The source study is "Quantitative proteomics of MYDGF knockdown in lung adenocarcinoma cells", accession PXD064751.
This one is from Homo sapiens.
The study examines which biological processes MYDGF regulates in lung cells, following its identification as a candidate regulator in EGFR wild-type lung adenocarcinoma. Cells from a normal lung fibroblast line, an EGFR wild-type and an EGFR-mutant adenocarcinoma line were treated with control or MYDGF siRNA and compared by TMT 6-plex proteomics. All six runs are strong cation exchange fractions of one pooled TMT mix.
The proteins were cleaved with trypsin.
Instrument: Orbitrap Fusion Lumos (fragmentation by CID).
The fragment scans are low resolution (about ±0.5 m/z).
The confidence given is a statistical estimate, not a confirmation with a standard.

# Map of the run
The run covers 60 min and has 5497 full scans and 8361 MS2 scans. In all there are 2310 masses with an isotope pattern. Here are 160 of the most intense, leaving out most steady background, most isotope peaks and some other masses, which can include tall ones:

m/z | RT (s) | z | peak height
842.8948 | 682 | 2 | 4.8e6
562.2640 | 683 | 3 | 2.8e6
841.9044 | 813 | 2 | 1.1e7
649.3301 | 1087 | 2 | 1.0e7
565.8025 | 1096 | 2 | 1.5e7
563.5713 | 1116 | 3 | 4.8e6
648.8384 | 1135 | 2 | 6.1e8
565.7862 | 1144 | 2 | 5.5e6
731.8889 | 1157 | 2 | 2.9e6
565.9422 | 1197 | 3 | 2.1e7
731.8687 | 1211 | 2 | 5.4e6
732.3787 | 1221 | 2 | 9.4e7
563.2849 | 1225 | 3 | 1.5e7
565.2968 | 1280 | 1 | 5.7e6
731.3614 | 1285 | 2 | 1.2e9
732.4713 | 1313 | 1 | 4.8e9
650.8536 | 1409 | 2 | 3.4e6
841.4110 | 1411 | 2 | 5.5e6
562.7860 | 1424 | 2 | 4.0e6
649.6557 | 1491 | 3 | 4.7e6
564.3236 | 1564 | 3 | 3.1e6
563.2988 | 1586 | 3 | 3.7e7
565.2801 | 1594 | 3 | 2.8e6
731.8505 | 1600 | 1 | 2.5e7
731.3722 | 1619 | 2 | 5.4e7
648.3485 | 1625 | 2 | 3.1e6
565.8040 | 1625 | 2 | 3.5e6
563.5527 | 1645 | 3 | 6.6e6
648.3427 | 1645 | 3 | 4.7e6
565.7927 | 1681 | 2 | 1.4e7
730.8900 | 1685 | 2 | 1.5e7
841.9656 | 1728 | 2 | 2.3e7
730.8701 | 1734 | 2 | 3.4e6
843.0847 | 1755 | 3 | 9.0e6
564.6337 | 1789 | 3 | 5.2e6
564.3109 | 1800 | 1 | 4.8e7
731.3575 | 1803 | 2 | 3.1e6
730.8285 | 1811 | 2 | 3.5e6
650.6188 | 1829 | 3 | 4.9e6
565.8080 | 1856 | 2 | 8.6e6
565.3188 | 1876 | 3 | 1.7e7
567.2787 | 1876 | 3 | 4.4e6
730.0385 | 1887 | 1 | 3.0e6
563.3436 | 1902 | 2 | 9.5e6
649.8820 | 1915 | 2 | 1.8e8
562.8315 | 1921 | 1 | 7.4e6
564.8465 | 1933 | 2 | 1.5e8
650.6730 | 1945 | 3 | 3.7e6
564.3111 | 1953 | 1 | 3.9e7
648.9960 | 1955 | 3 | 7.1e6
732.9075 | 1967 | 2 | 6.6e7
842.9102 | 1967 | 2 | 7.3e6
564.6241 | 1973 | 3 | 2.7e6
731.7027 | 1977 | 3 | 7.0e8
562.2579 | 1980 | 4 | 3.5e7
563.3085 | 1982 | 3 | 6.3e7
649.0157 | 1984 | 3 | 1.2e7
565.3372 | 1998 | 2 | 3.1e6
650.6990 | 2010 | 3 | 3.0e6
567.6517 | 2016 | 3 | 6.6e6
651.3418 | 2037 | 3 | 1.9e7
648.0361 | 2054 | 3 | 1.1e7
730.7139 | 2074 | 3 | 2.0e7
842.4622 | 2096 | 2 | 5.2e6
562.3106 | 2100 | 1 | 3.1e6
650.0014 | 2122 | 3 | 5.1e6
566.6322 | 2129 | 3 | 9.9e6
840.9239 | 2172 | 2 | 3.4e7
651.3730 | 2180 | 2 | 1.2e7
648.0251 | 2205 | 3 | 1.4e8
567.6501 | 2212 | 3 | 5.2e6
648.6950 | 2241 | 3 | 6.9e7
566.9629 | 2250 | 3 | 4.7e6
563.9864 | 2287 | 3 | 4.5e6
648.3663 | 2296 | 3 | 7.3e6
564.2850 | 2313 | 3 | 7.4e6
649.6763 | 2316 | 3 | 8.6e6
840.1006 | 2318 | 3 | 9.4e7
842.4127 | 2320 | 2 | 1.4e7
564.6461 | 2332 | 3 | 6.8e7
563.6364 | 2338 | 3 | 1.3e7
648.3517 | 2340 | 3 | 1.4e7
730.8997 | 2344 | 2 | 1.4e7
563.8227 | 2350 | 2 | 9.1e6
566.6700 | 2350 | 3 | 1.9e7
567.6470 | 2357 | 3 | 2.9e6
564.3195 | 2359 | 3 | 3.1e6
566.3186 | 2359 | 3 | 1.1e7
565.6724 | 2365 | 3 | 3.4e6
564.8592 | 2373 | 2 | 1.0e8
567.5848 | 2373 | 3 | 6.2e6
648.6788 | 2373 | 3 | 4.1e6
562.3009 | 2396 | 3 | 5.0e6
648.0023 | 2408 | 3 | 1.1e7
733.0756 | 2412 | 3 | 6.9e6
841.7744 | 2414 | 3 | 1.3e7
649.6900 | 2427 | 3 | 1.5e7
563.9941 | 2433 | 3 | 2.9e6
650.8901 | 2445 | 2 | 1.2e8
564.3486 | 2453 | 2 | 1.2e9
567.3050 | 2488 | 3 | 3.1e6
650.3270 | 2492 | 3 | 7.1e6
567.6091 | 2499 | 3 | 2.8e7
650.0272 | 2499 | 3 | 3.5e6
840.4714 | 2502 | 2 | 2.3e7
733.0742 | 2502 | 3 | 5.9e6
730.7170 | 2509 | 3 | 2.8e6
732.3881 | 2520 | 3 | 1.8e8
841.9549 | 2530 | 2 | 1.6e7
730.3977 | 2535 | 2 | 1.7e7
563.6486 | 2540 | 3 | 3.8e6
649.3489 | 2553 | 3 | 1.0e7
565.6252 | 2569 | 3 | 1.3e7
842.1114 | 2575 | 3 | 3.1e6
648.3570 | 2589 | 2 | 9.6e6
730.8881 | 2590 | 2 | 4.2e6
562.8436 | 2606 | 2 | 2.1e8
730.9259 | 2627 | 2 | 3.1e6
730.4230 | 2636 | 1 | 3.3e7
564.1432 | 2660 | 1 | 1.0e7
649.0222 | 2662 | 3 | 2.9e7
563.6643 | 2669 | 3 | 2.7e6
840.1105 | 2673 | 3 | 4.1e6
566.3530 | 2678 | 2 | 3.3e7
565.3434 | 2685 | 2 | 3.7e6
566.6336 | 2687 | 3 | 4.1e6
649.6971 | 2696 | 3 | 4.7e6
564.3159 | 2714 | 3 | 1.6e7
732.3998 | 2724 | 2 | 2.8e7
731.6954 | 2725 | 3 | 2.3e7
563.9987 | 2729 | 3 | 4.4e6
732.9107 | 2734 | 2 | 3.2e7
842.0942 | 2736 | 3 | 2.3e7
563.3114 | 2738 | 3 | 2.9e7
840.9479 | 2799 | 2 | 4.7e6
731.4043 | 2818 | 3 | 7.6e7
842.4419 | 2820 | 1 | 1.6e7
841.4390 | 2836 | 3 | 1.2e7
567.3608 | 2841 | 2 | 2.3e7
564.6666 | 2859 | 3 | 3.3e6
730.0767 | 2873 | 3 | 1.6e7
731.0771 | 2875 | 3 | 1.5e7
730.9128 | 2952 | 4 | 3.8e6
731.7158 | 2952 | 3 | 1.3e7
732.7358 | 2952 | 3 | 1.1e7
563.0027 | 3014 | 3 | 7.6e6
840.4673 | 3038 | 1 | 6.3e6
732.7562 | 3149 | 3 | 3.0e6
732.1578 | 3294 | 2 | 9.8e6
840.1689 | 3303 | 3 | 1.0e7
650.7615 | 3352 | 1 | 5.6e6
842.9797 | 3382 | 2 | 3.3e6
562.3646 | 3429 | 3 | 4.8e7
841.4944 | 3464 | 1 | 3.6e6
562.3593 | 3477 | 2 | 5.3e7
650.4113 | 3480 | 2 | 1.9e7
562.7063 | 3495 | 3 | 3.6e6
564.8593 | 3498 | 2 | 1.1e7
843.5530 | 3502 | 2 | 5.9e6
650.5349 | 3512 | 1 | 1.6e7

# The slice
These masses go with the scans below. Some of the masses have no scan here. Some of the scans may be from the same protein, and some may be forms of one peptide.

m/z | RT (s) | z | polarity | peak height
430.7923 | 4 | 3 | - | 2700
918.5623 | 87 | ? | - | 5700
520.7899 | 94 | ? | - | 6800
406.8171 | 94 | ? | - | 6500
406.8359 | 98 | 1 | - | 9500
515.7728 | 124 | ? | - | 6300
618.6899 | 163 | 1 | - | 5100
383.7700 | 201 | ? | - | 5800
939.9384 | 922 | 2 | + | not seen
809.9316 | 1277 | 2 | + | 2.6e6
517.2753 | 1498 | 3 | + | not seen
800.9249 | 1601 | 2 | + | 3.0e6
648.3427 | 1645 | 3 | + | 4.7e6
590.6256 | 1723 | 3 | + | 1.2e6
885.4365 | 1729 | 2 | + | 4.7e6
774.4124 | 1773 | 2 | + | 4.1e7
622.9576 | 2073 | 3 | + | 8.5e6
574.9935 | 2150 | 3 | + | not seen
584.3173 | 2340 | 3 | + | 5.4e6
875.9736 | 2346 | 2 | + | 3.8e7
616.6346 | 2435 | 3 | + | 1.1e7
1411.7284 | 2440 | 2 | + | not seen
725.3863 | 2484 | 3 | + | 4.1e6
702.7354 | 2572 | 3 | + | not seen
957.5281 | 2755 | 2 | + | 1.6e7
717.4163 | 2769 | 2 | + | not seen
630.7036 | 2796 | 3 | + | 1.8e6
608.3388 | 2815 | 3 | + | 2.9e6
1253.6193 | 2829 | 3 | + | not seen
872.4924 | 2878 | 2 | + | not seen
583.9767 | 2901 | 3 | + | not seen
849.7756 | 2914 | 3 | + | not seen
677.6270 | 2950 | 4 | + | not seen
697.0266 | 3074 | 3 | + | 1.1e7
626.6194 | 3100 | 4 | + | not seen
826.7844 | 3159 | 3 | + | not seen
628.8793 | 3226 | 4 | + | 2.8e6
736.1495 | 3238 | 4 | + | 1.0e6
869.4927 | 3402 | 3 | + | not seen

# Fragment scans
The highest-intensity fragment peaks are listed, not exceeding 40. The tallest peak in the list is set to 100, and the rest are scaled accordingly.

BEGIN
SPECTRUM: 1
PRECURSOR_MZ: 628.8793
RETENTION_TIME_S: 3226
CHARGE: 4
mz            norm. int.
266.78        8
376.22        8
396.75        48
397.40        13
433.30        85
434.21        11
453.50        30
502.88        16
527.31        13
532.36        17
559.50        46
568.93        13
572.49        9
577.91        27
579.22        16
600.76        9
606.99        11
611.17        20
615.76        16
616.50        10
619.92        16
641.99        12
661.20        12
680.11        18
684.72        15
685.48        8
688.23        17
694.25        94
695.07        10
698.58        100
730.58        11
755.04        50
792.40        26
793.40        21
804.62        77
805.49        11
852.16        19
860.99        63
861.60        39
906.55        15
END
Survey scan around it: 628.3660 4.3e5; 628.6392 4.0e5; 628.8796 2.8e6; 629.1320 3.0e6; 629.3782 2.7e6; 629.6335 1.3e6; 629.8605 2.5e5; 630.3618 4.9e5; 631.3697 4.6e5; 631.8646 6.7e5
Ion assignments: 376.22 y1, 433.30 y2, 532.36 y3, 266.78 y3 2+, 792.40 y5, 396.75 y5 2+, 453.50 y6 2+, 502.88 y7 2+, 559.50 y8 2+, 615.76 y9 2+, 680.11 y10 2+, 730.58 y11 2+, 906.55 b6, 641.99 b9 2+, 698.58 b10 2+, 755.04 b11 2+, 804.62 b12 2+, 860.99 b13 2+ or y13 2+, 434.21 y2 13C
Plausible peptides:
1. [TMT6plex]-TYIGEIFTQILVLPYVGK[TMT6plex], probability 99%

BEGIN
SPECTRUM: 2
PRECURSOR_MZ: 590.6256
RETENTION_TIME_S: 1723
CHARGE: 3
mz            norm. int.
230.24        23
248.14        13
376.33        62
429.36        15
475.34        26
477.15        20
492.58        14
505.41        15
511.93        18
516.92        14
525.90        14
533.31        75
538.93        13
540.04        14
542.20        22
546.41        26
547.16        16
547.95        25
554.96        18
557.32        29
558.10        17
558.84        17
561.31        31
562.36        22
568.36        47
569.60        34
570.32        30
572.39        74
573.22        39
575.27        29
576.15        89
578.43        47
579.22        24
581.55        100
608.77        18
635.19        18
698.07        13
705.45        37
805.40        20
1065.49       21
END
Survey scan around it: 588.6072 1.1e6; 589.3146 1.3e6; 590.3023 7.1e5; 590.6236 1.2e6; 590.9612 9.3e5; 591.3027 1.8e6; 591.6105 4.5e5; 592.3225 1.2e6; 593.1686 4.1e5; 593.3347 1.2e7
Ion assignments: 635.19 y5, 805.40 y7, 1065.49 y9, 533.31 y9 2+, 505.41 b2, 576.15 b3, 705.45 b4, 511.93 b7 2+, 568.36 b8 2+
Plausible peptides:
1. [TMT6plex]-FQAEPYGLEDDTR, probability 90%

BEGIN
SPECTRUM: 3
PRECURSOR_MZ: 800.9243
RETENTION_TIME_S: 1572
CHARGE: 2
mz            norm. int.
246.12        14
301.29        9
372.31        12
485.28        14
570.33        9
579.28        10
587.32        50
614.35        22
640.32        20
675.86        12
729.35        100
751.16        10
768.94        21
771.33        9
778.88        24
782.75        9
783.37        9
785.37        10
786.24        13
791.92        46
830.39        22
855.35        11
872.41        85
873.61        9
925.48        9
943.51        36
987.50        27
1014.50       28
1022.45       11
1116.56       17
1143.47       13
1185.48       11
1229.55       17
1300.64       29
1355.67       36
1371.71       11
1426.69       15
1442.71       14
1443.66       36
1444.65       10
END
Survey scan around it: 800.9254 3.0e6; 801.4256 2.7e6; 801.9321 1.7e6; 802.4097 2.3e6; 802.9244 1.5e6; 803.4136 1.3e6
Ion assignments: 246.12 y2, 587.32 y5, 771.33 y7, 872.41 y8, 987.50 y9, 1116.56 y10, 1229.55 y11, 1300.64 y12, 301.29 b1, 372.31 b2, 485.28 b3, 614.35 b4, 729.35 b5, 830.39 b6, 943.51 b7, 1014.50 b8, 1143.47 b9, 1355.67 b11, 1426.69 b12, 640.32 y6-H2O, 855.35 y8-NH3, 925.48 b7-H2O, 791.92 precursor-H2O 2+, 873.61 y8 13C
Plausible peptides:
1. [TMT6plex]-AALEDTLAET[Dehydrated]EAR, probability 55%
2. [TMT6plex]-AALEDTLAETE[Dehydrated]AR, probability 35%
The doubt is over which residue is modified.

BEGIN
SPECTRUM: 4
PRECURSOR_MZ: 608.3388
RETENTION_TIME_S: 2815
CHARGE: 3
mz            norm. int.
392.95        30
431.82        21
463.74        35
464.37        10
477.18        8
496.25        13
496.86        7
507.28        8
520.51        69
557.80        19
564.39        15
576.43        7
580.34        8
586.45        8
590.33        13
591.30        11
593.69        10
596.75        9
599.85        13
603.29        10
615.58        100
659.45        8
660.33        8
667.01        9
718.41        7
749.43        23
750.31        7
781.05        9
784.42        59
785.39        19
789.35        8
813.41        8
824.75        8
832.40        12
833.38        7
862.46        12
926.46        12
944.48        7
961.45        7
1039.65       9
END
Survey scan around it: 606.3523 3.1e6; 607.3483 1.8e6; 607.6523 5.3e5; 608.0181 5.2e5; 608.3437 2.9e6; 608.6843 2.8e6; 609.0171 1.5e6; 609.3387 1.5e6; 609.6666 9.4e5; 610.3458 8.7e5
Ion assignments: 603.29 y5, 718.41 y6, 832.40 y7, 961.45 y8, 749.43 b5, 862.46 b6, 431.82 b6 2+, 496.25 b7 2+, 659.45 b10 2+, 789.35 b12 2+, 824.75 b13 2+, 944.48 y8-NH3, 564.39 y10-H2O 2+, 750.31 b5 13C, 833.38 y7 13C
Plausible peptides:
1. [TMT6plex]-TIFSALENDPLFAR, probability 99%

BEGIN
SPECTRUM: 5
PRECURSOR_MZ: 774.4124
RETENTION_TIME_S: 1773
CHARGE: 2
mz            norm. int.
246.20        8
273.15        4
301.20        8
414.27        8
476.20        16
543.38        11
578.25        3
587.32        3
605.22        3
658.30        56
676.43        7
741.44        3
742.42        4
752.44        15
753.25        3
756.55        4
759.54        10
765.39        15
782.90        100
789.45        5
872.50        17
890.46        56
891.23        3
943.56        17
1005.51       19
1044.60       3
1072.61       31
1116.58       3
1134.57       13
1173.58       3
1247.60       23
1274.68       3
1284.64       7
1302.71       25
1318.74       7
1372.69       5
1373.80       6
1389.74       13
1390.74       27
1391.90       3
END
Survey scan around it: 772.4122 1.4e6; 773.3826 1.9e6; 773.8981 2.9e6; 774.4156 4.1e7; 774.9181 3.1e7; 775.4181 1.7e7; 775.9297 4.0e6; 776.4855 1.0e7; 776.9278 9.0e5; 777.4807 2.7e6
Ion assignments: 246.20 y2, 476.20 y4, 605.22 y5, 676.43 y6, 789.45 y7, 890.46 y8, 1005.51 y9, 1134.57 y10, 1247.60 y11, 301.20 b1, 414.27 b2, 543.38 b3, 658.30 b4, 759.54 b5, 872.50 b6, 943.56 b7, 1072.61 b8, 1173.58 b9, 1302.71 b10, 1373.80 b11, 587.32 y5-H2O, 1116.58 y10-H2O, 741.44 b5-H2O, 742.42 b5-NH3, 1284.64 b10-H2O, 273.15 a1, 1044.60 a8, 1274.68 a10, 765.39 precursor-H2O 2+
Plausible peptides:
1. [TMT6plex]-ALEDTLAETEAR, probability 99%

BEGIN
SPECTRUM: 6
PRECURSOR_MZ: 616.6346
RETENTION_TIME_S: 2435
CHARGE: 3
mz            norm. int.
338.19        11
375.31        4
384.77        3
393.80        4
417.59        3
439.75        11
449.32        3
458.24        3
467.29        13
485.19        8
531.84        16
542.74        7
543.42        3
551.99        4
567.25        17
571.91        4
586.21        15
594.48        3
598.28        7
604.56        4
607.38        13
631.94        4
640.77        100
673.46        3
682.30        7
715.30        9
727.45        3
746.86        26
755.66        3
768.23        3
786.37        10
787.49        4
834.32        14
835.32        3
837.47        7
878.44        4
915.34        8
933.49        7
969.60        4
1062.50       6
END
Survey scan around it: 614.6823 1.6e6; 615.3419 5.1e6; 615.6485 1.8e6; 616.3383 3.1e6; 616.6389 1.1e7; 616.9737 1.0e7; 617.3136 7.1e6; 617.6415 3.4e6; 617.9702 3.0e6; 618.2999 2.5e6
Ion assignments: 338.19 y2, 485.19 y3, 586.21 y4, 715.30 y5, 786.37 y6, 393.80 y6 2+, 915.34 y7, 834.32 b5, 933.49 b6, 467.29 b6 2+, 1062.50 b7, 531.84 b7 2+, 567.25 b8 2+, 631.94 b9 2+, 682.30 b10 2+, 837.47 b12 2+, 746.86 b11-H2O 2+, 787.49 y6 13C, 835.32 b5 13C
Plausible peptides:
1. [TMT6plex]-VWFGDVEAETM[Oxidation]YR, probability 99%

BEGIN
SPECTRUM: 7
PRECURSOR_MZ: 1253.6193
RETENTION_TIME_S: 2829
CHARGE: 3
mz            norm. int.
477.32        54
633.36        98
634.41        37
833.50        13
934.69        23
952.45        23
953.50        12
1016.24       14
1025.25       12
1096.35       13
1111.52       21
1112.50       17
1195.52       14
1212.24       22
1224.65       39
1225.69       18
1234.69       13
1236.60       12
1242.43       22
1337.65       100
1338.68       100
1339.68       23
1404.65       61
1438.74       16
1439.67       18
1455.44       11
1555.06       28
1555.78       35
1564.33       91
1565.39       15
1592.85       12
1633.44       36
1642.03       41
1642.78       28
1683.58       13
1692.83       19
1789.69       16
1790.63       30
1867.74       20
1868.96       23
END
Ion assignments: 477.32 y2, 633.36 y4, 952.45 y6, 1195.52 y8, 1455.44 y23 2+, 1642.78 y26 2+, 1111.52 b8, 1224.65 b9, 1337.65 b10, 1438.74 b11, 1867.74 b15, 934.69 b15 2+, 1016.24 b16 2+, 1404.65 b23 2+, 1642.03 b27 2+, 833.50 y5-H2O, 634.41 y4 13C, 953.50 y6 13C, 1112.50 b8 13C, 1225.69 b9 13C, 1338.68 b10 13C, 1439.67 b11 13C
Plausible peptides:
1. [TMT6plex]-SGTIFDNFLITNDEAYAEEFGNETW[Dioxidation]GVTK[TMT6plex], probability 40%
2. something unlisted, probability 60%

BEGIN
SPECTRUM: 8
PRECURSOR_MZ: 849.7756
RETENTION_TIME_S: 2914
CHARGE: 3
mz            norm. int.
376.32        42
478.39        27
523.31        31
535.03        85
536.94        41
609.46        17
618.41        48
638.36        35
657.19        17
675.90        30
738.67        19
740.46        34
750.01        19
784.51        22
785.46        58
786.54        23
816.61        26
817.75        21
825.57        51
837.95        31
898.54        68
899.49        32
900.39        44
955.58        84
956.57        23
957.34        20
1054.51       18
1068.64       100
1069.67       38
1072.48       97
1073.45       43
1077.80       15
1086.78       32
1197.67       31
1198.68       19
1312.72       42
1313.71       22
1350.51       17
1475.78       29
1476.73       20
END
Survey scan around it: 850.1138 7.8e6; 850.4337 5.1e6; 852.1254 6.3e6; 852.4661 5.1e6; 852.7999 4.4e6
Ion assignments: 376.32 y1, 523.31 y2, 638.36 y3, 900.39 y5, 1072.48 y7, 536.94 y7 2+, 618.41 y8 2+, 1350.51 y9, 675.90 y9 2+, 740.46 y10 2+, 825.57 y12 2+, 898.54 b6, 478.39 b7 2+, 1068.64 b8, 1197.67 b9, 1312.72 b10, 657.19 b10 2+, 1475.78 b11, 738.67 b11 2+, 1086.78 b17 2+, 1054.51 y7-H2O, 785.46 b5 or y4, 955.58 b7 or b15 2+, 899.49 b6 13C, 1069.67 b8 13C, 1073.45 y7 13C, 1198.68 b9 13C, 1313.71 b10 13C, 1476.73 b11 13C
Plausible peptides:
1. [TMT6plex]-LLTDILGIEDYN[Deamidated]GDM[Oxidation]DFK[TMT6plex], probability 98%

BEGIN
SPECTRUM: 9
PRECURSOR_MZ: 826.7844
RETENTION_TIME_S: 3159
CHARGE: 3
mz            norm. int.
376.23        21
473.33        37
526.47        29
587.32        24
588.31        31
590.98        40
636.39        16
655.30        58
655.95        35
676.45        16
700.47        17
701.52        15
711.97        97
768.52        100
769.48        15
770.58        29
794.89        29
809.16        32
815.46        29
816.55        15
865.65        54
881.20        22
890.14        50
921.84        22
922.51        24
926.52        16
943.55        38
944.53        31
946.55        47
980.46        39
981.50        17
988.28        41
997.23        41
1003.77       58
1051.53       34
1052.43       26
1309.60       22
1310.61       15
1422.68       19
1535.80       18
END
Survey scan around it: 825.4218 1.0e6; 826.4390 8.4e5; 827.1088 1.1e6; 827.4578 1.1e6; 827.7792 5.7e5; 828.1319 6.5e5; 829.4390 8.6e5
Ion assignments: 376.23 y1, 587.32 y3, 700.47 y4, 815.46 y5, 943.55 y6, 921.84 y14 2+, 980.46 b6, 526.47 b7 2+, 590.98 b8 2+, 1309.60 b9, 655.30 b9 2+, 1422.68 b10, 711.97 b10 2+, 1535.80 b11, 768.52 b11 2+, 890.14 b13 2+, 946.55 b14 2+, 988.28 b15 2+, 926.52 y6-NH3, 881.20 b13-H2O 2+, 1051.53 b7 or y16 2+, 816.55 y5 13C, 981.50 b6 13C, 1310.61 b9 13C
Plausible peptides:
1. [TMT6plex]-FYPEDVAEELIQDIT[Dehydrated]QK[TMT6plex], probability 85%
2. something unlisted, probability 15%

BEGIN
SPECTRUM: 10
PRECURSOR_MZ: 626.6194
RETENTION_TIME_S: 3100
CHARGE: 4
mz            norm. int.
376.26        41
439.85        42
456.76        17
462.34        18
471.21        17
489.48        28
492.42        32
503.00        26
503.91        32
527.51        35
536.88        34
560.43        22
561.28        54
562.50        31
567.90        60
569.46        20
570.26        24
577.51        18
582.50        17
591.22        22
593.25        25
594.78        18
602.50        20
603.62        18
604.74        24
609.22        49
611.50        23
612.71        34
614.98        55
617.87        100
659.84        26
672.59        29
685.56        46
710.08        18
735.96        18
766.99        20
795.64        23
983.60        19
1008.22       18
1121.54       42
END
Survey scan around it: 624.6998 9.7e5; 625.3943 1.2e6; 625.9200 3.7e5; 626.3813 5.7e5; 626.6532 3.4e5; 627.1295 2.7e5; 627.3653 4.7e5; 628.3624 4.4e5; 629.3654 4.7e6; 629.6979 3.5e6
Ion assignments: 376.26 y1, 489.48 y2, 602.50 y3, 567.90 y7 2+, 659.84 y9 2+, 593.25 b8 2+, 685.56 b10 2+, 766.99 b11 2+
Plausible peptides:
1. [TMT6plex]-LENDLEELALYQIQLLK[TMT6plex], probability 90%

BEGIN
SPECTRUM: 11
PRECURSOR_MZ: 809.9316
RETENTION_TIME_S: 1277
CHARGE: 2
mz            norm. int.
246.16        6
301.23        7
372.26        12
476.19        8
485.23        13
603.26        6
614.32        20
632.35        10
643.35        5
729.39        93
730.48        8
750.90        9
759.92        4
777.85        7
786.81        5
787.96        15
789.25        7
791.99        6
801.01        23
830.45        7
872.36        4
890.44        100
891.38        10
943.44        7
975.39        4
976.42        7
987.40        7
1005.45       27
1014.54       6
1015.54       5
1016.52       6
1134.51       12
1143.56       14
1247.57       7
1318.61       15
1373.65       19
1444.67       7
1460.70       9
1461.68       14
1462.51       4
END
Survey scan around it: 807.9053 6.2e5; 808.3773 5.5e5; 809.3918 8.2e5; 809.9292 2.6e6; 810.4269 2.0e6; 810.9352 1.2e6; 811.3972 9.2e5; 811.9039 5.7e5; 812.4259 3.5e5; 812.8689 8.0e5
Against scan 5, this peptide measures about 71.04 Da heavier. Recurring here: that scan's b1, y2, y4, y7, y8, y9, y10 and y11. Moved by the same mass: that scan's b2 to 485.23 (b3 here), b3 to 614.32 (b4 here), b4 to 729.39 (b5 here), b5 to 830.45 (b6 here), b6 to 943.44 (b7 here).
Ion assignments: 246.16 y2, 476.19 y4, 789.25 y7, 890.44 y8, 1005.45 y9, 1134.51 y10, 1247.57 y11, 1318.61 y12, 301.23 b1, 372.26 b2, 485.23 b3, 614.32 b4, 729.39 b5, 830.45 b6, 943.44 b7, 1014.54 b8, 1143.56 b9, 1373.65 b11, 1444.67 b12, 872.36 y8-H2O, 987.40 y9-H2O, 801.01 precursor-H2O 2+, 730.48 b5 13C, 891.38 y8 13C
Plausible peptides:
1. [TMT6plex]-AALEDTLAETEAR, probability 99%

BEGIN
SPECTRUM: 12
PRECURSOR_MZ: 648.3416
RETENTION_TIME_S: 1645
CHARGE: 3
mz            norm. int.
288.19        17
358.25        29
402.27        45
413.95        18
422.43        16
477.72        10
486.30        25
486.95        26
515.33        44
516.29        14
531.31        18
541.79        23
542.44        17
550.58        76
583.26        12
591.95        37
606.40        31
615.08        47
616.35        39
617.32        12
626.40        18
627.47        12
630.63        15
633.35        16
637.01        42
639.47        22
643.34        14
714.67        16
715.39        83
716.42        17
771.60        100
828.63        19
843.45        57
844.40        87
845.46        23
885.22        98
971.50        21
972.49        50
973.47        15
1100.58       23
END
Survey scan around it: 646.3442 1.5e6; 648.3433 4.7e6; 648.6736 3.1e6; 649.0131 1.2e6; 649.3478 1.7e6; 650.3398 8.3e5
Ion assignments: 971.50 y6, 486.30 y6 2+, 972.49 b6, 486.95 b6 2+, 422.43 b5 2+ or y5 2+, 541.79 b7-H2O 2+ or y7-H2O 2+, 550.58 y7 2+ or b7 2+, 606.40 b8-H2O 2+ or y8-H2O 2+, 615.08 y8 2+ or b8 2+, 843.45 y5 or b5, 1100.58 y7 or b7, 973.47 b6 13C
Plausible peptides:
1. [TMT6plex]-AQREEEQEHSNK[TMT6plex], probability 80%
2. something unlisted, probability 20%

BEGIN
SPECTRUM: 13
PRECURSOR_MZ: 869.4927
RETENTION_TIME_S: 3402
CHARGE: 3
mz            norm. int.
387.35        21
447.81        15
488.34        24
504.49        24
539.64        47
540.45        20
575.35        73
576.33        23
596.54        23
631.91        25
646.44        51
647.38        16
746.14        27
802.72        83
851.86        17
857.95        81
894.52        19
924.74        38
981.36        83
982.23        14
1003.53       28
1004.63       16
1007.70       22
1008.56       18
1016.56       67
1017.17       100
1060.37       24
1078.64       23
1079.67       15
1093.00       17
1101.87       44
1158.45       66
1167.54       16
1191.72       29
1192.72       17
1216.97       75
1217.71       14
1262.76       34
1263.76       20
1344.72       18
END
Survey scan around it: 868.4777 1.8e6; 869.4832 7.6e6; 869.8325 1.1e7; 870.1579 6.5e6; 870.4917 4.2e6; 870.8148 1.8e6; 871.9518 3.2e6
Ion assignments: 387.35 y3, 488.34 y4, 575.35 y5, 646.44 y6, 1003.53 y9, 1344.72 y12, 894.52 b6, 447.81 b6 2+, 504.49 b7 2+, 1078.64 b8, 1191.72 b9, 596.54 b9 2+, 1262.76 b10, 631.91 b10 2+, 746.14 b12 2+, 802.72 b13 2+, 924.74 b15 2+, 981.36 b16 2+, 1016.56 b17 2+, 1060.37 b18 2+, 1167.54 b20 2+, 1216.97 b21 2+, 857.95 b14-H2O 2+, 1101.87 b19-H2O 2+, 1007.70 b17-H2O 2+ or b7, 576.33 y5 13C, 647.38 y6 13C, 1004.63 y9 13C, 1079.67 b8 13C, 1192.72 b9 13C, 1263.76 b10 13C
Plausible peptides:
1. [TMT6plex]-GNPPLWLALANNLEDIASTLVR, probability 90%

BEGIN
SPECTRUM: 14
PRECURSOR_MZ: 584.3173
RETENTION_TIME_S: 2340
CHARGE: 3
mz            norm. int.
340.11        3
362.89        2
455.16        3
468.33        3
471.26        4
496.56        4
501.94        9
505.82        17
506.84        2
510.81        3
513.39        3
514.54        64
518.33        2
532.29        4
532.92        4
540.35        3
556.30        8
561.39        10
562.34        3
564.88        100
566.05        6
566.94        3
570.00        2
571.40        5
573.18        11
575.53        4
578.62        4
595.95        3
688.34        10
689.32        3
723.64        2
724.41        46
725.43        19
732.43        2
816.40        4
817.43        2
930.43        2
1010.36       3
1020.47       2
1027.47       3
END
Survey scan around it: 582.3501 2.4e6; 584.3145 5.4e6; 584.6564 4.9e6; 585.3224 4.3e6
Ion assignments: 573.18 y5, 688.34 y6, 816.40 y7, 930.43 y8, 1027.47 y9, 514.54 y9 2+, 595.95 y10 2+, 561.39 b3, 724.41 b4, 468.33 b6 2+, 532.29 b7 2+, 732.43 b11 2+, 556.30 y5-NH3, 562.34 b3 13C, 689.32 y6 13C, 725.43 b4 13C, 817.43 y7 13C
Plausible peptides:
1. [TMT6plex]-LAFYPNQDGDILR, probability 99%

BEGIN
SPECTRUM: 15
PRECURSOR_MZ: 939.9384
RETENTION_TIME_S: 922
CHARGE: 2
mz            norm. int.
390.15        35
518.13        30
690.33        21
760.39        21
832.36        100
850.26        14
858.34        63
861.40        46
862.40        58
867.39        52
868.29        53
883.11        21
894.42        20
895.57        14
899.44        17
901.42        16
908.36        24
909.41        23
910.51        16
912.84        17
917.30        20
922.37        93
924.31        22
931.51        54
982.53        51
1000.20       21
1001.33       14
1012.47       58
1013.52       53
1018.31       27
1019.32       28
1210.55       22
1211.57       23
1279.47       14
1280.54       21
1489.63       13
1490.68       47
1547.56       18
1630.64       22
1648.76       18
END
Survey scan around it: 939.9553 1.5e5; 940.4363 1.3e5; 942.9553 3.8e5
Ion assignments: -
Plausible peptides: unknown

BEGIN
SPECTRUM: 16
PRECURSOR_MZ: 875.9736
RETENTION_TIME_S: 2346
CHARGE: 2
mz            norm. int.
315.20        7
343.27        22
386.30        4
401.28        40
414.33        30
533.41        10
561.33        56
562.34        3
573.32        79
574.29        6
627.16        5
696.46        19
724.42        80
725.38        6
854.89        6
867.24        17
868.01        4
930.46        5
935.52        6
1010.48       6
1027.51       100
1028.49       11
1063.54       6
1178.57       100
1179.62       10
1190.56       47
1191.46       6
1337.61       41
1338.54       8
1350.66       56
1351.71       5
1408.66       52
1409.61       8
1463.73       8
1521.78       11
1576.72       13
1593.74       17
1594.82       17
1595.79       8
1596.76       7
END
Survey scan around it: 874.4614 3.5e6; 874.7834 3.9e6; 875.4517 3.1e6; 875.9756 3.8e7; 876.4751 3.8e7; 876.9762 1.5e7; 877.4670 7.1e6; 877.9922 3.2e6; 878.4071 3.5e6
Same neutral mass as scan 14, at another charge and at about the same time. The peaks in common include that scan's b3, b4, y5, y8 and y9.
Ion assignments: 401.28 y3, 573.32 y5, 930.46 y8, 1027.51 y9, 1190.56 y10, 1337.61 y11, 1408.66 y12, 343.27 b1, 414.33 b2, 561.33 b3, 724.42 b4, 935.52 b6, 1063.54 b7, 1178.57 b8, 1350.66 b10, 1463.73 b11, 1576.72 b12, 1010.48 y9-NH3, 315.20 a1, 386.30 a2, 533.41 a3, 696.46 a4, 867.24 precursor-H2O 2+, 562.34 b3 13C, 574.29 y5 13C, 725.38 b4 13C, 1028.49 y9 13C, 1179.62 b8 13C, 1191.46 y10 13C, 1338.54 y11 13C, 1351.71 b10 13C, 1409.61 y12 13C
Plausible peptides:
1. [TMT6plex]-LAFYPNQDGDILR, probability 99%

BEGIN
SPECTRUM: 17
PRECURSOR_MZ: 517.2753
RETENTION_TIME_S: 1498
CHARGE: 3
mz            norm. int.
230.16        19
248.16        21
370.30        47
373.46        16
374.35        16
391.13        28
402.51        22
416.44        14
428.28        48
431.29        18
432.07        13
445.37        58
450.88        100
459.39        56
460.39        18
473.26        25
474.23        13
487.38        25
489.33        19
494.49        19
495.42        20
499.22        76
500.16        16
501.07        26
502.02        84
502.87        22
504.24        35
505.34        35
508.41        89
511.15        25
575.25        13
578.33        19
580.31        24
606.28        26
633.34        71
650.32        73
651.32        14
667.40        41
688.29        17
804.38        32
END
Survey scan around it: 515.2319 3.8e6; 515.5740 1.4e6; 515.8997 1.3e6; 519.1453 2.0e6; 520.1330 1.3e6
Ion assignments: 391.13 y3, 504.24 y4, 633.34 y5, 450.88 y8 2+, 487.38 b2, 650.32 b3, 804.38 b5, 459.39 b6 2+, 580.31 b8 2+, 688.29 b10 2+, 402.51 y7 2+ or b5 2+, 651.32 b3 13C
Plausible peptides:
1. [TMT6plex]-EQYPGIEIESR, probability 99%

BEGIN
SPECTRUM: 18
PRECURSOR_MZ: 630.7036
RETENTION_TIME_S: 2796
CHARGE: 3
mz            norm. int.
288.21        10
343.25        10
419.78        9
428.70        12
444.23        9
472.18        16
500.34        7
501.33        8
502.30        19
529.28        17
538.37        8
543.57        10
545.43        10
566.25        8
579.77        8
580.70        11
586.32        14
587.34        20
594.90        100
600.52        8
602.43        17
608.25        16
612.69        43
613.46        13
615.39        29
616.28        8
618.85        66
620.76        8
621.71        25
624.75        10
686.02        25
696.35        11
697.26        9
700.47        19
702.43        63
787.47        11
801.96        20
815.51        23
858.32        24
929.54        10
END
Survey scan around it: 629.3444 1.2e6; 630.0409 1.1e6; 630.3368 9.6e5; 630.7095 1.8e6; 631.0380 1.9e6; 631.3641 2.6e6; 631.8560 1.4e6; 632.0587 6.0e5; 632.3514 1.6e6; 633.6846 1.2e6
Ion assignments: 288.21 y2, 502.30 y4, 615.39 y5, 702.43 y6, 815.51 y7, 929.54 y8, 343.25 b1, 587.34 b3, 700.47 b4, 787.47 b5, 538.37 b8 2+, 594.90 b9 2+, 801.96 b13 2+, 529.28 b8-H2O 2+, 686.02 b11-H2O 2+, 624.75 precursor-H2O 3+, 616.28 y5 13C
Plausible peptides:
1. [TMT6plex]-LPFLSSSNLSLDVLR, probability 99%

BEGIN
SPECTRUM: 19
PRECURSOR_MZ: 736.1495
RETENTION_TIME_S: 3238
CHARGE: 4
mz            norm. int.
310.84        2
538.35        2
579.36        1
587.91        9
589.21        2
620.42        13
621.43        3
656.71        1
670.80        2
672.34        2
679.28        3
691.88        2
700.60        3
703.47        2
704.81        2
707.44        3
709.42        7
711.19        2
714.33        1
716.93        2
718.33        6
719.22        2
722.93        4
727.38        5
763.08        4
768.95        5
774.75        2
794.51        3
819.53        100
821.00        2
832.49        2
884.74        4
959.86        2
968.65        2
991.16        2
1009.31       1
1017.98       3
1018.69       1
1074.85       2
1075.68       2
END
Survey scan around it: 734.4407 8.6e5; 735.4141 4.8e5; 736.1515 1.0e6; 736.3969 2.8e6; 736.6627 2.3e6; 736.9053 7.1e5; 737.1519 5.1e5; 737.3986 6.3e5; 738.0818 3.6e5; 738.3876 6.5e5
Ion assignments: 620.42 y3, 310.84 y3 2+, 707.44 y4, 794.51 y5, 763.08 y11 2+, 884.74 y13 2+, 703.47 b4, 832.49 b5, 587.91 b8 2+, 709.42 b10 2+, 968.65 b14 2+, 1017.98 b15 2+, 621.43 y3 13C
Plausible peptides:
1. [TMT6plex]-LFVNEENVNEFLEEVLSSPFK[TMT6plex], probability 90%

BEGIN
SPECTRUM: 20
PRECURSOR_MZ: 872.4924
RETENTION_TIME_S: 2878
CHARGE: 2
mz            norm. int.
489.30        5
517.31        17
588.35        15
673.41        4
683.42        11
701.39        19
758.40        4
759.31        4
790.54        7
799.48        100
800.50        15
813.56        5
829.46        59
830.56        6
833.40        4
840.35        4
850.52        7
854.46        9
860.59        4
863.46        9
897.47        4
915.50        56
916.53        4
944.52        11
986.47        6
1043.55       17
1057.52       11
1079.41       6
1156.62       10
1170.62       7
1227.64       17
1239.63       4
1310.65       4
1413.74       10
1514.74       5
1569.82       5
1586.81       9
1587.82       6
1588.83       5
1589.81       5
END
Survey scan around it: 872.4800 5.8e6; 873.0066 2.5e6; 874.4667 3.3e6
Ion assignments: 758.40 y7, 829.46 y8, 944.52 y9, 1043.55 y10, 1156.62 y11, 1227.64 y12, 1413.74 y14, 517.31 b3, 588.35 b4, 701.39 b5, 915.50 b7, 986.47 b8, 1057.52 b9, 1170.62 b10, 799.48 b14 2+, 683.42 b5-H2O, 897.47 b7-H2O, 1239.63 b11-H2O, 1310.65 b12-H2O, 489.30 a3, 673.41 a5, 1569.82 a14, 863.46 precursor-H2O 2+, 830.56 y8 13C, 916.53 b7 13C
Plausible peptides:
1. [TMT6plex]-TGEAIVDAALSALRQ, probability 90%

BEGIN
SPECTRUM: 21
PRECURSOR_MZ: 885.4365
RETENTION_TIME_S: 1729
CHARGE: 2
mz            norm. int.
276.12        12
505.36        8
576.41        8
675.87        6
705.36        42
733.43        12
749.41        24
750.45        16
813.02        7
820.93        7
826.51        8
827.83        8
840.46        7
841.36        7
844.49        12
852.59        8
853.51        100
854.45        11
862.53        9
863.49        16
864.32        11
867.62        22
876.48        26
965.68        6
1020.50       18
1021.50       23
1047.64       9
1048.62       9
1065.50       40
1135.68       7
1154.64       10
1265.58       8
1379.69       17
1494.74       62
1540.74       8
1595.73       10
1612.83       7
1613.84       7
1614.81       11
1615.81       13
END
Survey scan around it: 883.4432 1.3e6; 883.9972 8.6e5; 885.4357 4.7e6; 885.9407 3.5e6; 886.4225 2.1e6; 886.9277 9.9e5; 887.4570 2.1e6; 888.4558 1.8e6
Same neutral mass as scan 2, in a different charge state and at about the same time. The peaks in common include scan 2's b2, b3, b4 and y9.
Ion assignments: 276.12 y2, 1065.50 y9, 1265.58 y11, 505.36 b2, 576.41 b3, 705.36 b4, 965.68 b6, 1135.68 b8, 1379.69 b10, 1494.74 b11, 1595.73 b12, 876.48 precursor-H2O 2+
Plausible peptides:
1. [TMT6plex]-FQAEPYGLEDDTR, probability 99%

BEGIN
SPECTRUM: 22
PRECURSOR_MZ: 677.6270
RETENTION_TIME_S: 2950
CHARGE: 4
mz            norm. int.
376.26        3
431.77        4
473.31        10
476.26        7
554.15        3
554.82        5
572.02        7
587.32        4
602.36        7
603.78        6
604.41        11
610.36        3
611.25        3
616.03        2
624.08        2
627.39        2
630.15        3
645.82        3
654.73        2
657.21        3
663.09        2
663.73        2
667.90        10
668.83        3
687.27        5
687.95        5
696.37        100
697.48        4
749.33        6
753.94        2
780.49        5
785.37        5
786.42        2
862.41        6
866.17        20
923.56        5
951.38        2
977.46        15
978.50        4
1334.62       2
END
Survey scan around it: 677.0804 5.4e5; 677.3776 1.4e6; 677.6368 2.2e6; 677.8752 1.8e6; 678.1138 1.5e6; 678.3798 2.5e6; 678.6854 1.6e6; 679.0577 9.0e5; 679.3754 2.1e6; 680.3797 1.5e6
Ion assignments: 376.26 y1, 473.31 y2, 587.32 y3, 951.38 y6, 476.26 y6 2+, 866.17 y13 2+, 923.56 y14 2+, 749.33 b5, 862.41 b6, 977.46 b7, 1334.62 b10, 667.90 b10 2+, 978.50 b7 13C
Plausible peptides:
1. [TMT6plex]-EGFDALDPFIPILVSNYNPK[TMT6plex], probability 90%

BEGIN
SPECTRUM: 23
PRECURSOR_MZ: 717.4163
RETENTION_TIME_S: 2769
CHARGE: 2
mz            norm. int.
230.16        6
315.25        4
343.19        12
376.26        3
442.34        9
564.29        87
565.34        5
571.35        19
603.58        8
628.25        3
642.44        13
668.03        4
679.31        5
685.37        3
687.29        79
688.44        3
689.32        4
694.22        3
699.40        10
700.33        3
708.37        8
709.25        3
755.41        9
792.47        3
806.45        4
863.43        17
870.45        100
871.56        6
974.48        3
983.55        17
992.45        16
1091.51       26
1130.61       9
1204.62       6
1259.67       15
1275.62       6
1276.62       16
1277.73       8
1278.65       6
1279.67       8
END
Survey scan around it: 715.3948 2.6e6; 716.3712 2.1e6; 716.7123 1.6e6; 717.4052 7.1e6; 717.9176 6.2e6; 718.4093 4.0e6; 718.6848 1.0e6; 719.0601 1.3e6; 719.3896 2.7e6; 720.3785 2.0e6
Ion assignments: 564.29 y4, 679.31 y5, 792.47 y6, 863.43 y7, 992.45 y8, 1091.51 y9, 343.19 b1, 442.34 b2, 571.35 b3, 642.44 b4, 755.41 b5, 870.45 b6, 983.55 b7, 1130.61 b8, 1259.67 b9, 974.48 y8-H2O, 315.25 a1, 708.37 precursor-H2O 2+, 565.34 y4 13C, 871.56 b6 13C
Plausible peptides:
1. [TMT6plex]-LVEALDLFER, probability 99%

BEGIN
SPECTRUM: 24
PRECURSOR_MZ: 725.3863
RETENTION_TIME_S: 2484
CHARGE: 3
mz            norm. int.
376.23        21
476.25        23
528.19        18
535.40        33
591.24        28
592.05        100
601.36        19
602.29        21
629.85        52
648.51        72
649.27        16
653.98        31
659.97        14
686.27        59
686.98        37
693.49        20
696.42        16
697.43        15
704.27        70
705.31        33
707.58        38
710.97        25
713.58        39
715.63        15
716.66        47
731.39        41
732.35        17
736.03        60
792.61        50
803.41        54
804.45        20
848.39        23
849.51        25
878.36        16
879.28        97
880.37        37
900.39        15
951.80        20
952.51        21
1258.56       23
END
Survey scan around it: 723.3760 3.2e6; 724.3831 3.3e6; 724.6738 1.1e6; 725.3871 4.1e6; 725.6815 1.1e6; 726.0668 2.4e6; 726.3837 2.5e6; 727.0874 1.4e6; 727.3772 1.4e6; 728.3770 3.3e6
Ion assignments: 476.25 y4, 591.24 y5, 704.27 y6, 803.41 y7, 731.39 b4, 1258.56 b9, 629.85 b9 2+, 686.27 b10 2+, 736.03 b11 2+, 792.61 b12 2+, 878.36 b14 2+, 951.80 b15 2+, 601.36 b8 2+ or b3-NH3, 705.31 y6 13C, 732.35 b4 13C, 804.45 y7 13C
Plausible peptides:
1. [TMT6plex]-LM[Oxidation]QIPDEEGIVIDGFPR, probability 90%

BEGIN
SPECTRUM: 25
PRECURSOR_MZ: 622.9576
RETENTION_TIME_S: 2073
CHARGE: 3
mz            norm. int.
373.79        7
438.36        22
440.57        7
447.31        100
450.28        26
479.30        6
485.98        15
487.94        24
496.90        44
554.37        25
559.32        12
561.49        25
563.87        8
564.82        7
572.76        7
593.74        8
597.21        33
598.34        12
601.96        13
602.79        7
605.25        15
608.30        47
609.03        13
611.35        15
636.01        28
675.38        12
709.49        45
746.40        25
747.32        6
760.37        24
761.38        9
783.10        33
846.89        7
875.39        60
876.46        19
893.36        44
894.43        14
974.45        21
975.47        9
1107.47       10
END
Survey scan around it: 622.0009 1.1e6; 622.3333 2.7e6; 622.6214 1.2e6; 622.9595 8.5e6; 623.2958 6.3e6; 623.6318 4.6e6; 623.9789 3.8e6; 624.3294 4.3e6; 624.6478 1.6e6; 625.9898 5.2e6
Ion assignments: 450.28 y3, 597.21 y4, 760.37 y5, 875.39 y6, 974.45 y7, 561.49 y8 2+, 675.38 b4, 746.40 b5, 373.79 b5 2+, 893.36 b6, 447.31 b6 2+, 496.90 b7 2+, 1107.47 b8, 554.37 b8 2+, 636.01 b9 2+, 709.49 b10 2+, 783.10 b11 2+, 846.89 b12 2+, 438.36 y6 2+ or b6-H2O 2+, 487.94 y7 2+ or b7-H2O 2+, 598.34 y4 13C, 747.32 b5 13C, 761.38 y5 13C, 876.46 y6 13C, 894.43 b6 13C, 975.47 y7 13C
Plausible peptides:
1. [TMT6plex]-SQDDAM[Oxidation]VDYFFQR, probability 99%

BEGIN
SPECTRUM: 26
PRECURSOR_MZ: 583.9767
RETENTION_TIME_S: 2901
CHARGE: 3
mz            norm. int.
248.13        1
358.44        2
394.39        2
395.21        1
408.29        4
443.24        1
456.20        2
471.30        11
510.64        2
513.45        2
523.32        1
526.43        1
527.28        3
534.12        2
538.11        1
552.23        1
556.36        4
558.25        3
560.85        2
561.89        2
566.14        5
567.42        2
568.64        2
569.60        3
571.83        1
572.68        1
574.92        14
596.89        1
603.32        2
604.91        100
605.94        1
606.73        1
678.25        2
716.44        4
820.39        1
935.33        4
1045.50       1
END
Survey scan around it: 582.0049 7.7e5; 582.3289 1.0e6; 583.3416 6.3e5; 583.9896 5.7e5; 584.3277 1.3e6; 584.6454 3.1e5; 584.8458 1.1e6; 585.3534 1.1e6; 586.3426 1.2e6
Ion assignments: 558.25 y4, 935.33 y7, 716.44 b4, 408.29 b5 2+, 1045.50 b7
Plausible peptides:
1. [TMT6plex]-LIM[Oxidation]LVDDFYYGR, probability 90%

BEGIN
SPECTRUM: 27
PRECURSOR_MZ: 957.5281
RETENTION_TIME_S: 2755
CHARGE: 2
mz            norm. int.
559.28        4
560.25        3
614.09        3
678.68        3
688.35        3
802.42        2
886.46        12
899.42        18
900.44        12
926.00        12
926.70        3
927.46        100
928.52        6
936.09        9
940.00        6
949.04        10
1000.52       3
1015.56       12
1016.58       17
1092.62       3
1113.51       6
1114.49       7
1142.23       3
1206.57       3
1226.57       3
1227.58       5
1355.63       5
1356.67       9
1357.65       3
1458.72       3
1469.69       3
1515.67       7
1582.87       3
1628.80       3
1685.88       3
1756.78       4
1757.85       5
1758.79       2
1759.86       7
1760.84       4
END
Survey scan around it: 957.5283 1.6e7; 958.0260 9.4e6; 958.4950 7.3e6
Ion assignments: 559.28 y5, 688.35 y6, 1015.56 y9, 1356.67 y12, 802.42 b6, 899.42 b7, 1000.52 b8, 1113.51 b9, 1226.57 b10, 1355.63 b11, 900.44 b7 13C, 1357.65 y12 13C
Plausible peptides:
1. [TMT6plex]-GLGTDED[Dehydrated]TLIEILASR, probability 35%
2. something unlisted, probability 65%

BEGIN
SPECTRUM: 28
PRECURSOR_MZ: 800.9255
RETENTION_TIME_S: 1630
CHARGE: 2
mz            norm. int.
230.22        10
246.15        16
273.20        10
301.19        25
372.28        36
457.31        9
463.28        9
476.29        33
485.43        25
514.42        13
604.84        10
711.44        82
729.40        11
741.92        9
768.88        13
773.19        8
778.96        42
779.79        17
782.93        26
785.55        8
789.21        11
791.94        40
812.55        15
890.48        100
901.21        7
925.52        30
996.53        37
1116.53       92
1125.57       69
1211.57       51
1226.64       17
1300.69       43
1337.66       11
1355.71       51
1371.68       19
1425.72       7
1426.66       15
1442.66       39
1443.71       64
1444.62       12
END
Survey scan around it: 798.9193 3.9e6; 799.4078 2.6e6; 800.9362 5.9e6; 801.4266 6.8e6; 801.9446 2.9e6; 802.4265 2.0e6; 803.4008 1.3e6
Relative to scan 11, this peptide measures about 18.01 Da lighter. The peaks in common include scan 11's b1, b2, b3, y2, y4 and y8. Shifted by that mass: that scan's b5 to 711.44, b6 to 812.55, b7 to 925.52, b8 to 996.53, b9 to 1125.57.
Ion assignments: 246.15 y2, 476.29 y4, 890.48 y8, 1116.53 y10, 1300.69 y12, 301.19 b1, 372.28 b2, 485.43 b3, 711.44 b5, 812.55 b6, 925.52 b7, 996.53 b8, 1125.57 b9, 1226.64 b10, 1355.71 b11, 1426.66 b12, 1337.66 b11-H2O, 273.20 a1, 457.31 a3, 791.94 precursor-H2O 2+
Plausible peptides:
1. [TMT6plex]-AALED[Dehydrated]TLAETEAR, probability 60%
2. [TMT6plex]-AALE[Dehydrated]DTLAETEAR, probability 25%
The doubt is over which residue is modified.

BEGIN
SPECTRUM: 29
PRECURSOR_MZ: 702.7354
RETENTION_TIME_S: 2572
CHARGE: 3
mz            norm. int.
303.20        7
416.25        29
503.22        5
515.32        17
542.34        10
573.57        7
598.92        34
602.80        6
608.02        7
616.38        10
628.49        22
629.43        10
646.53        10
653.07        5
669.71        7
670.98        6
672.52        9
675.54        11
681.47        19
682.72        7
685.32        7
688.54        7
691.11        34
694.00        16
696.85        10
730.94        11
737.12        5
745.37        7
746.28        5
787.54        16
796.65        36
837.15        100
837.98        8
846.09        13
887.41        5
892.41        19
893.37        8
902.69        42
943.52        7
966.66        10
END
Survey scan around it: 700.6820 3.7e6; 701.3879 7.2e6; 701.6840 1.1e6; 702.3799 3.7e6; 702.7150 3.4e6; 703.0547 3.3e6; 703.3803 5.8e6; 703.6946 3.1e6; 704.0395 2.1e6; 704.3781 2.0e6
Ion assignments: 303.20 y2, 416.25 y3, 616.38 y5, 745.37 y6, 892.41 y7, 503.22 y8 2+, 691.11 y12 2+, 628.49 b4, 943.52 b7, 608.02 b10 2+, 681.47 b11 2+, 846.09 b14 2+, 902.69 b15 2+, 966.66 b16 2+, 730.94 y13-H2O 2+, 542.34 b9-H2O 2+, 598.92 b10-H2O 2+, 672.52 b11-H2O 2+, 737.12 b12-H2O 2+, 837.15 b14-H2O 2+, 515.32 y4 or b3, 787.54 b13-H2O 2+ or y14-H2O 2+, 796.65 y14 2+ or b13 2+, 696.85 precursor-H2O 3+, 629.43 b4 13C, 893.37 y7 13C
Plausible peptides:
1. [TMT6plex]-IATIPAFGTIM[Oxidation]ETVIQR, probability 99%

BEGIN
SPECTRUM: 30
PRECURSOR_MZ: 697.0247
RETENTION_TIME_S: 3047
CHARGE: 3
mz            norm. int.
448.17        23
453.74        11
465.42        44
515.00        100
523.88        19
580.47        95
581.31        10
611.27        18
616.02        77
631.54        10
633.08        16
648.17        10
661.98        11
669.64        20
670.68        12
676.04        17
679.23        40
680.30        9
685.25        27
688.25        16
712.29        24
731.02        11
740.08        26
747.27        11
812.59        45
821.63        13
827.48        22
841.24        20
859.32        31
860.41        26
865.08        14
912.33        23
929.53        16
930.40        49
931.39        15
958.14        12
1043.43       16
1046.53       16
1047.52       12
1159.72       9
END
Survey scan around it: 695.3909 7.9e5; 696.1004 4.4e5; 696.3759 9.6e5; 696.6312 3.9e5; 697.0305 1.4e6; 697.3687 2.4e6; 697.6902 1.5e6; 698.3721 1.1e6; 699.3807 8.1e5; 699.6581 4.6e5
Ion assignments: 448.17 y4, 611.27 y5, 712.29 y6, 859.32 y7, 930.40 y8, 465.42 y8 2+, 1043.43 y9, 747.27 b5, 1046.53 b8, 523.88 b8 2+, 1159.72 b9, 580.47 b9 2+, 616.02 b10 2+, 740.08 b12 2+, 865.08 b14 2+, 958.14 b16 2+, 912.33 y8-H2O, 929.53 b7-H2O, 515.00 b8-H2O 2+, 731.02 b12-H2O 2+, 812.59 b13-H2O 2+ or y15-H2O 2+, 821.63 y15 2+ or b13 2+, 931.39 y8 13C, 1047.52 b8 13C
Plausible peptides:
1. [TMT6plex]-FAADIISVLAM[Oxidation]TM[Dioxidation]SGER, probability 90%

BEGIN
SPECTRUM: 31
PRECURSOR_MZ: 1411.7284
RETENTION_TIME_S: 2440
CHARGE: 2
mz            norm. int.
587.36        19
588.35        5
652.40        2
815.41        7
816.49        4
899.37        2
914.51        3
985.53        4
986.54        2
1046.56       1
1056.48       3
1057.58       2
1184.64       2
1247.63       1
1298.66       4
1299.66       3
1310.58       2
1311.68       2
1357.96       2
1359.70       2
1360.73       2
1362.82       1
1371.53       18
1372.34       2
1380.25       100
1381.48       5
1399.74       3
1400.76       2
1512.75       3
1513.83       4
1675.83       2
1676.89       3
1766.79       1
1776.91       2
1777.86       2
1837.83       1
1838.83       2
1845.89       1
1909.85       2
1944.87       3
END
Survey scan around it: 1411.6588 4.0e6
Ion assignments: 652.40 y3, 815.41 y4, 914.51 y5, 985.53 y6, 1056.48 y7, 1184.64 y8, 1298.66 y9, 1399.74 y10, 1512.75 y11, 587.36 b3, 1310.58 b9, 1766.79 b13, 1837.83 b14, 588.35 b3 13C, 816.49 y4 13C, 986.54 y6 13C, 1057.58 y7 13C, 1299.66 y9 13C, 1311.68 b9 13C, 1400.76 y10 13C, 1838.83 b14 13C
Plausible peptides:
1. [TMT6plex]-ELDPTNM[Oxidation]TYITNQAAVYFEK[TMT6plex], probability 99%

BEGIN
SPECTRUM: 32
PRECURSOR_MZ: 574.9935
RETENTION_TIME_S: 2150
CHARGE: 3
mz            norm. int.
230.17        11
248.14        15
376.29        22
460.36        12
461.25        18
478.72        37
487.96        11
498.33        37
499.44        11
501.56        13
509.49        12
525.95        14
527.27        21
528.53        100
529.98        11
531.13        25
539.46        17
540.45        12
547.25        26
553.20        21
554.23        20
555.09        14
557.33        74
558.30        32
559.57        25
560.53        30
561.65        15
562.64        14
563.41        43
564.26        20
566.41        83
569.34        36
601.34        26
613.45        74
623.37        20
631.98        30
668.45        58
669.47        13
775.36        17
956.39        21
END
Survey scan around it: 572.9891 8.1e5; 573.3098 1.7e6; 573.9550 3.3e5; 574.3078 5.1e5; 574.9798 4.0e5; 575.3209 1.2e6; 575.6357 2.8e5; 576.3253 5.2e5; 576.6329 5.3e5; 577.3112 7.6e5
Ion assignments: 498.33 y4, 569.34 y5, 668.45 y6, 601.34 b4, 956.39 b7, 478.72 b7 2+, 528.53 b8 2+, 613.45 b10 2+, 499.44 y4 13C, 669.47 y6 13C
Plausible peptides:
1. [TMT6plex]-DGQAPEEVVAPLLR, probability 90%

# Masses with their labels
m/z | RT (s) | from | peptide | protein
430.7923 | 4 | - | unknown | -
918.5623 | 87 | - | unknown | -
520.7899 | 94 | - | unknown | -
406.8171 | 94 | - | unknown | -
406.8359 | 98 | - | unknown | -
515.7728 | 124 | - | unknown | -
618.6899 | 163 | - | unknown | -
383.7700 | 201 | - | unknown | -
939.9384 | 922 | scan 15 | unknown | -
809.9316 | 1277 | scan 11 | [TMT6plex]-AALEDTLAETEAR | KRT19 (or a close relative)
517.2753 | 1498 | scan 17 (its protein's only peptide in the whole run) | [TMT6plex]-EQYPGIEIESR | MIEN1 (rests on one peptide)
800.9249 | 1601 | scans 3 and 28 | [TMT6plex]-AALED[Dehydrated]TLAETEAR (site uncertain) | KRT19 (or a close relative)
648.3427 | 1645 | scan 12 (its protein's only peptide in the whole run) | [TMT6plex]-AQREEEQEHSNK[TMT6plex] (uncertain) | GNL2, if the peptide is right (rests on one peptide)
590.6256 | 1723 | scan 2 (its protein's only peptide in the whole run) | [TMT6plex]-FQAEPYGLEDDTR | ARVCF (rests on one peptide)
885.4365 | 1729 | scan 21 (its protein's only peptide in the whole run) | [TMT6plex]-FQAEPYGLEDDTR | ARVCF (rests on one peptide)
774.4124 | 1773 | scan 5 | [TMT6plex]-ALEDTLAETEAR | KRT19 (or a close relative)
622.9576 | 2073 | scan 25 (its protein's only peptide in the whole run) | [TMT6plex]-SQDDAM[Oxidation]VDYFFQR | PUM1 (rests on one peptide)
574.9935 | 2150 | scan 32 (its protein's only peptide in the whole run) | [TMT6plex]-DGQAPEEVVAPLLR | TPGS1 (rests on one peptide)
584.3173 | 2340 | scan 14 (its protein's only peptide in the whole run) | [TMT6plex]-LAFYPNQDGDILR | GAPVD1 (rests on one peptide)
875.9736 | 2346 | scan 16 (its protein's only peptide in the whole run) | [TMT6plex]-LAFYPNQDGDILR | GAPVD1 (rests on one peptide)
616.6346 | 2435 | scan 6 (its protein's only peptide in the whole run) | [TMT6plex]-VWFGDVEAETM[Oxidation]YR | RBPJL (or a close relative) (rests on one peptide)
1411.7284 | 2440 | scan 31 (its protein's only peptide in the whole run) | [TMT6plex]-ELDPTNM[Oxidation]TYITNQAAVYFEK[TMT6plex] | STIP1 (rests on one peptide)
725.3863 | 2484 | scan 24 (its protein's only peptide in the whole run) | [TMT6plex]-LM[Oxidation]QIPDEEGIVIDGFPR | AK5 (rests on one peptide)
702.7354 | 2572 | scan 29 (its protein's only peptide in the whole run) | [TMT6plex]-IATIPAFGTIM[Oxidation]ETVIQR | RELCH (rests on one peptide)
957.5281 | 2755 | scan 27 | [TMT6plex]-GLGTDED[Dehydrated]TLIEILASR (only a guess) | ANXA1, if the peptide is right
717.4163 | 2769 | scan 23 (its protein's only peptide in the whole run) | [TMT6plex]-LVEALDLFER | PTCD1 (rests on one peptide)
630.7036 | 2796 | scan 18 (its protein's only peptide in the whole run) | [TMT6plex]-LPFLSSSNLSLDVLR | POMP (rests on one peptide)
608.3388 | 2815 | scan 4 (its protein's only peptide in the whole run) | [TMT6plex]-TIFSALENDPLFAR | ACOX3 (rests on one peptide)
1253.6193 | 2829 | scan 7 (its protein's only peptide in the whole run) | [TMT6plex]-SGTIFDNFLITNDEAYAEEFGNETW[Dioxidation]GVTK[TMT6plex] (only a guess) | CALR, if the peptide is right (rests on one peptide)
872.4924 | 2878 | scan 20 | [TMT6plex]-TGEAIVDAALSALRQ | PDIA6
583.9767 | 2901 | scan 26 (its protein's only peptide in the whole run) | [TMT6plex]-LIM[Oxidation]LVDDFYYGR | POGZ (rests on one peptide)
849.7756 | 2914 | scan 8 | [TMT6plex]-LLTDILGIEDYN[Deamidated]GDM[Oxidation]DFK[TMT6plex] | PNPT1
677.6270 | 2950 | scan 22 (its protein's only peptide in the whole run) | [TMT6plex]-EGFDALDPFIPILVSNYNPK[TMT6plex] | DAP3 (rests on one peptide)
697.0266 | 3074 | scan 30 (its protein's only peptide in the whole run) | [TMT6plex]-FAADIISVLAM[Oxidation]TM[Dioxidation]SGER | PSMD2 (rests on one peptide)
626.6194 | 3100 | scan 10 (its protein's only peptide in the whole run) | [TMT6plex]-LENDLEELALYQIQLLK[TMT6plex] | COASY (rests on one peptide)
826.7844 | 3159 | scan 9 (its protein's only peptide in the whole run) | [TMT6plex]-FYPEDVAEELIQDIT[Dehydrated]QK[TMT6plex] | EZR (rests on one peptide)
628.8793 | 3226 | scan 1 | [TMT6plex]-TYIGEIFTQILVLPYVGK[TMT6plex] | SERPINB6
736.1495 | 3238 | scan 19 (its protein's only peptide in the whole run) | [TMT6plex]-LFVNEENVNEFLEEVLSSPFK[TMT6plex] | DNAAF2 (rests on one peptide)
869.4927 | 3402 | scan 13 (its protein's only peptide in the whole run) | [TMT6plex]-GNPPLWLALANNLEDIASTLVR | ANKFY1 (rests on one peptide)

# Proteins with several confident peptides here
- Scans 3, 5, 11 and 28: 2 peptides of Keratin, type I cytoskeletal 19 (KRT19, P08727). These scans cover residues 318-330 of its 400 residues.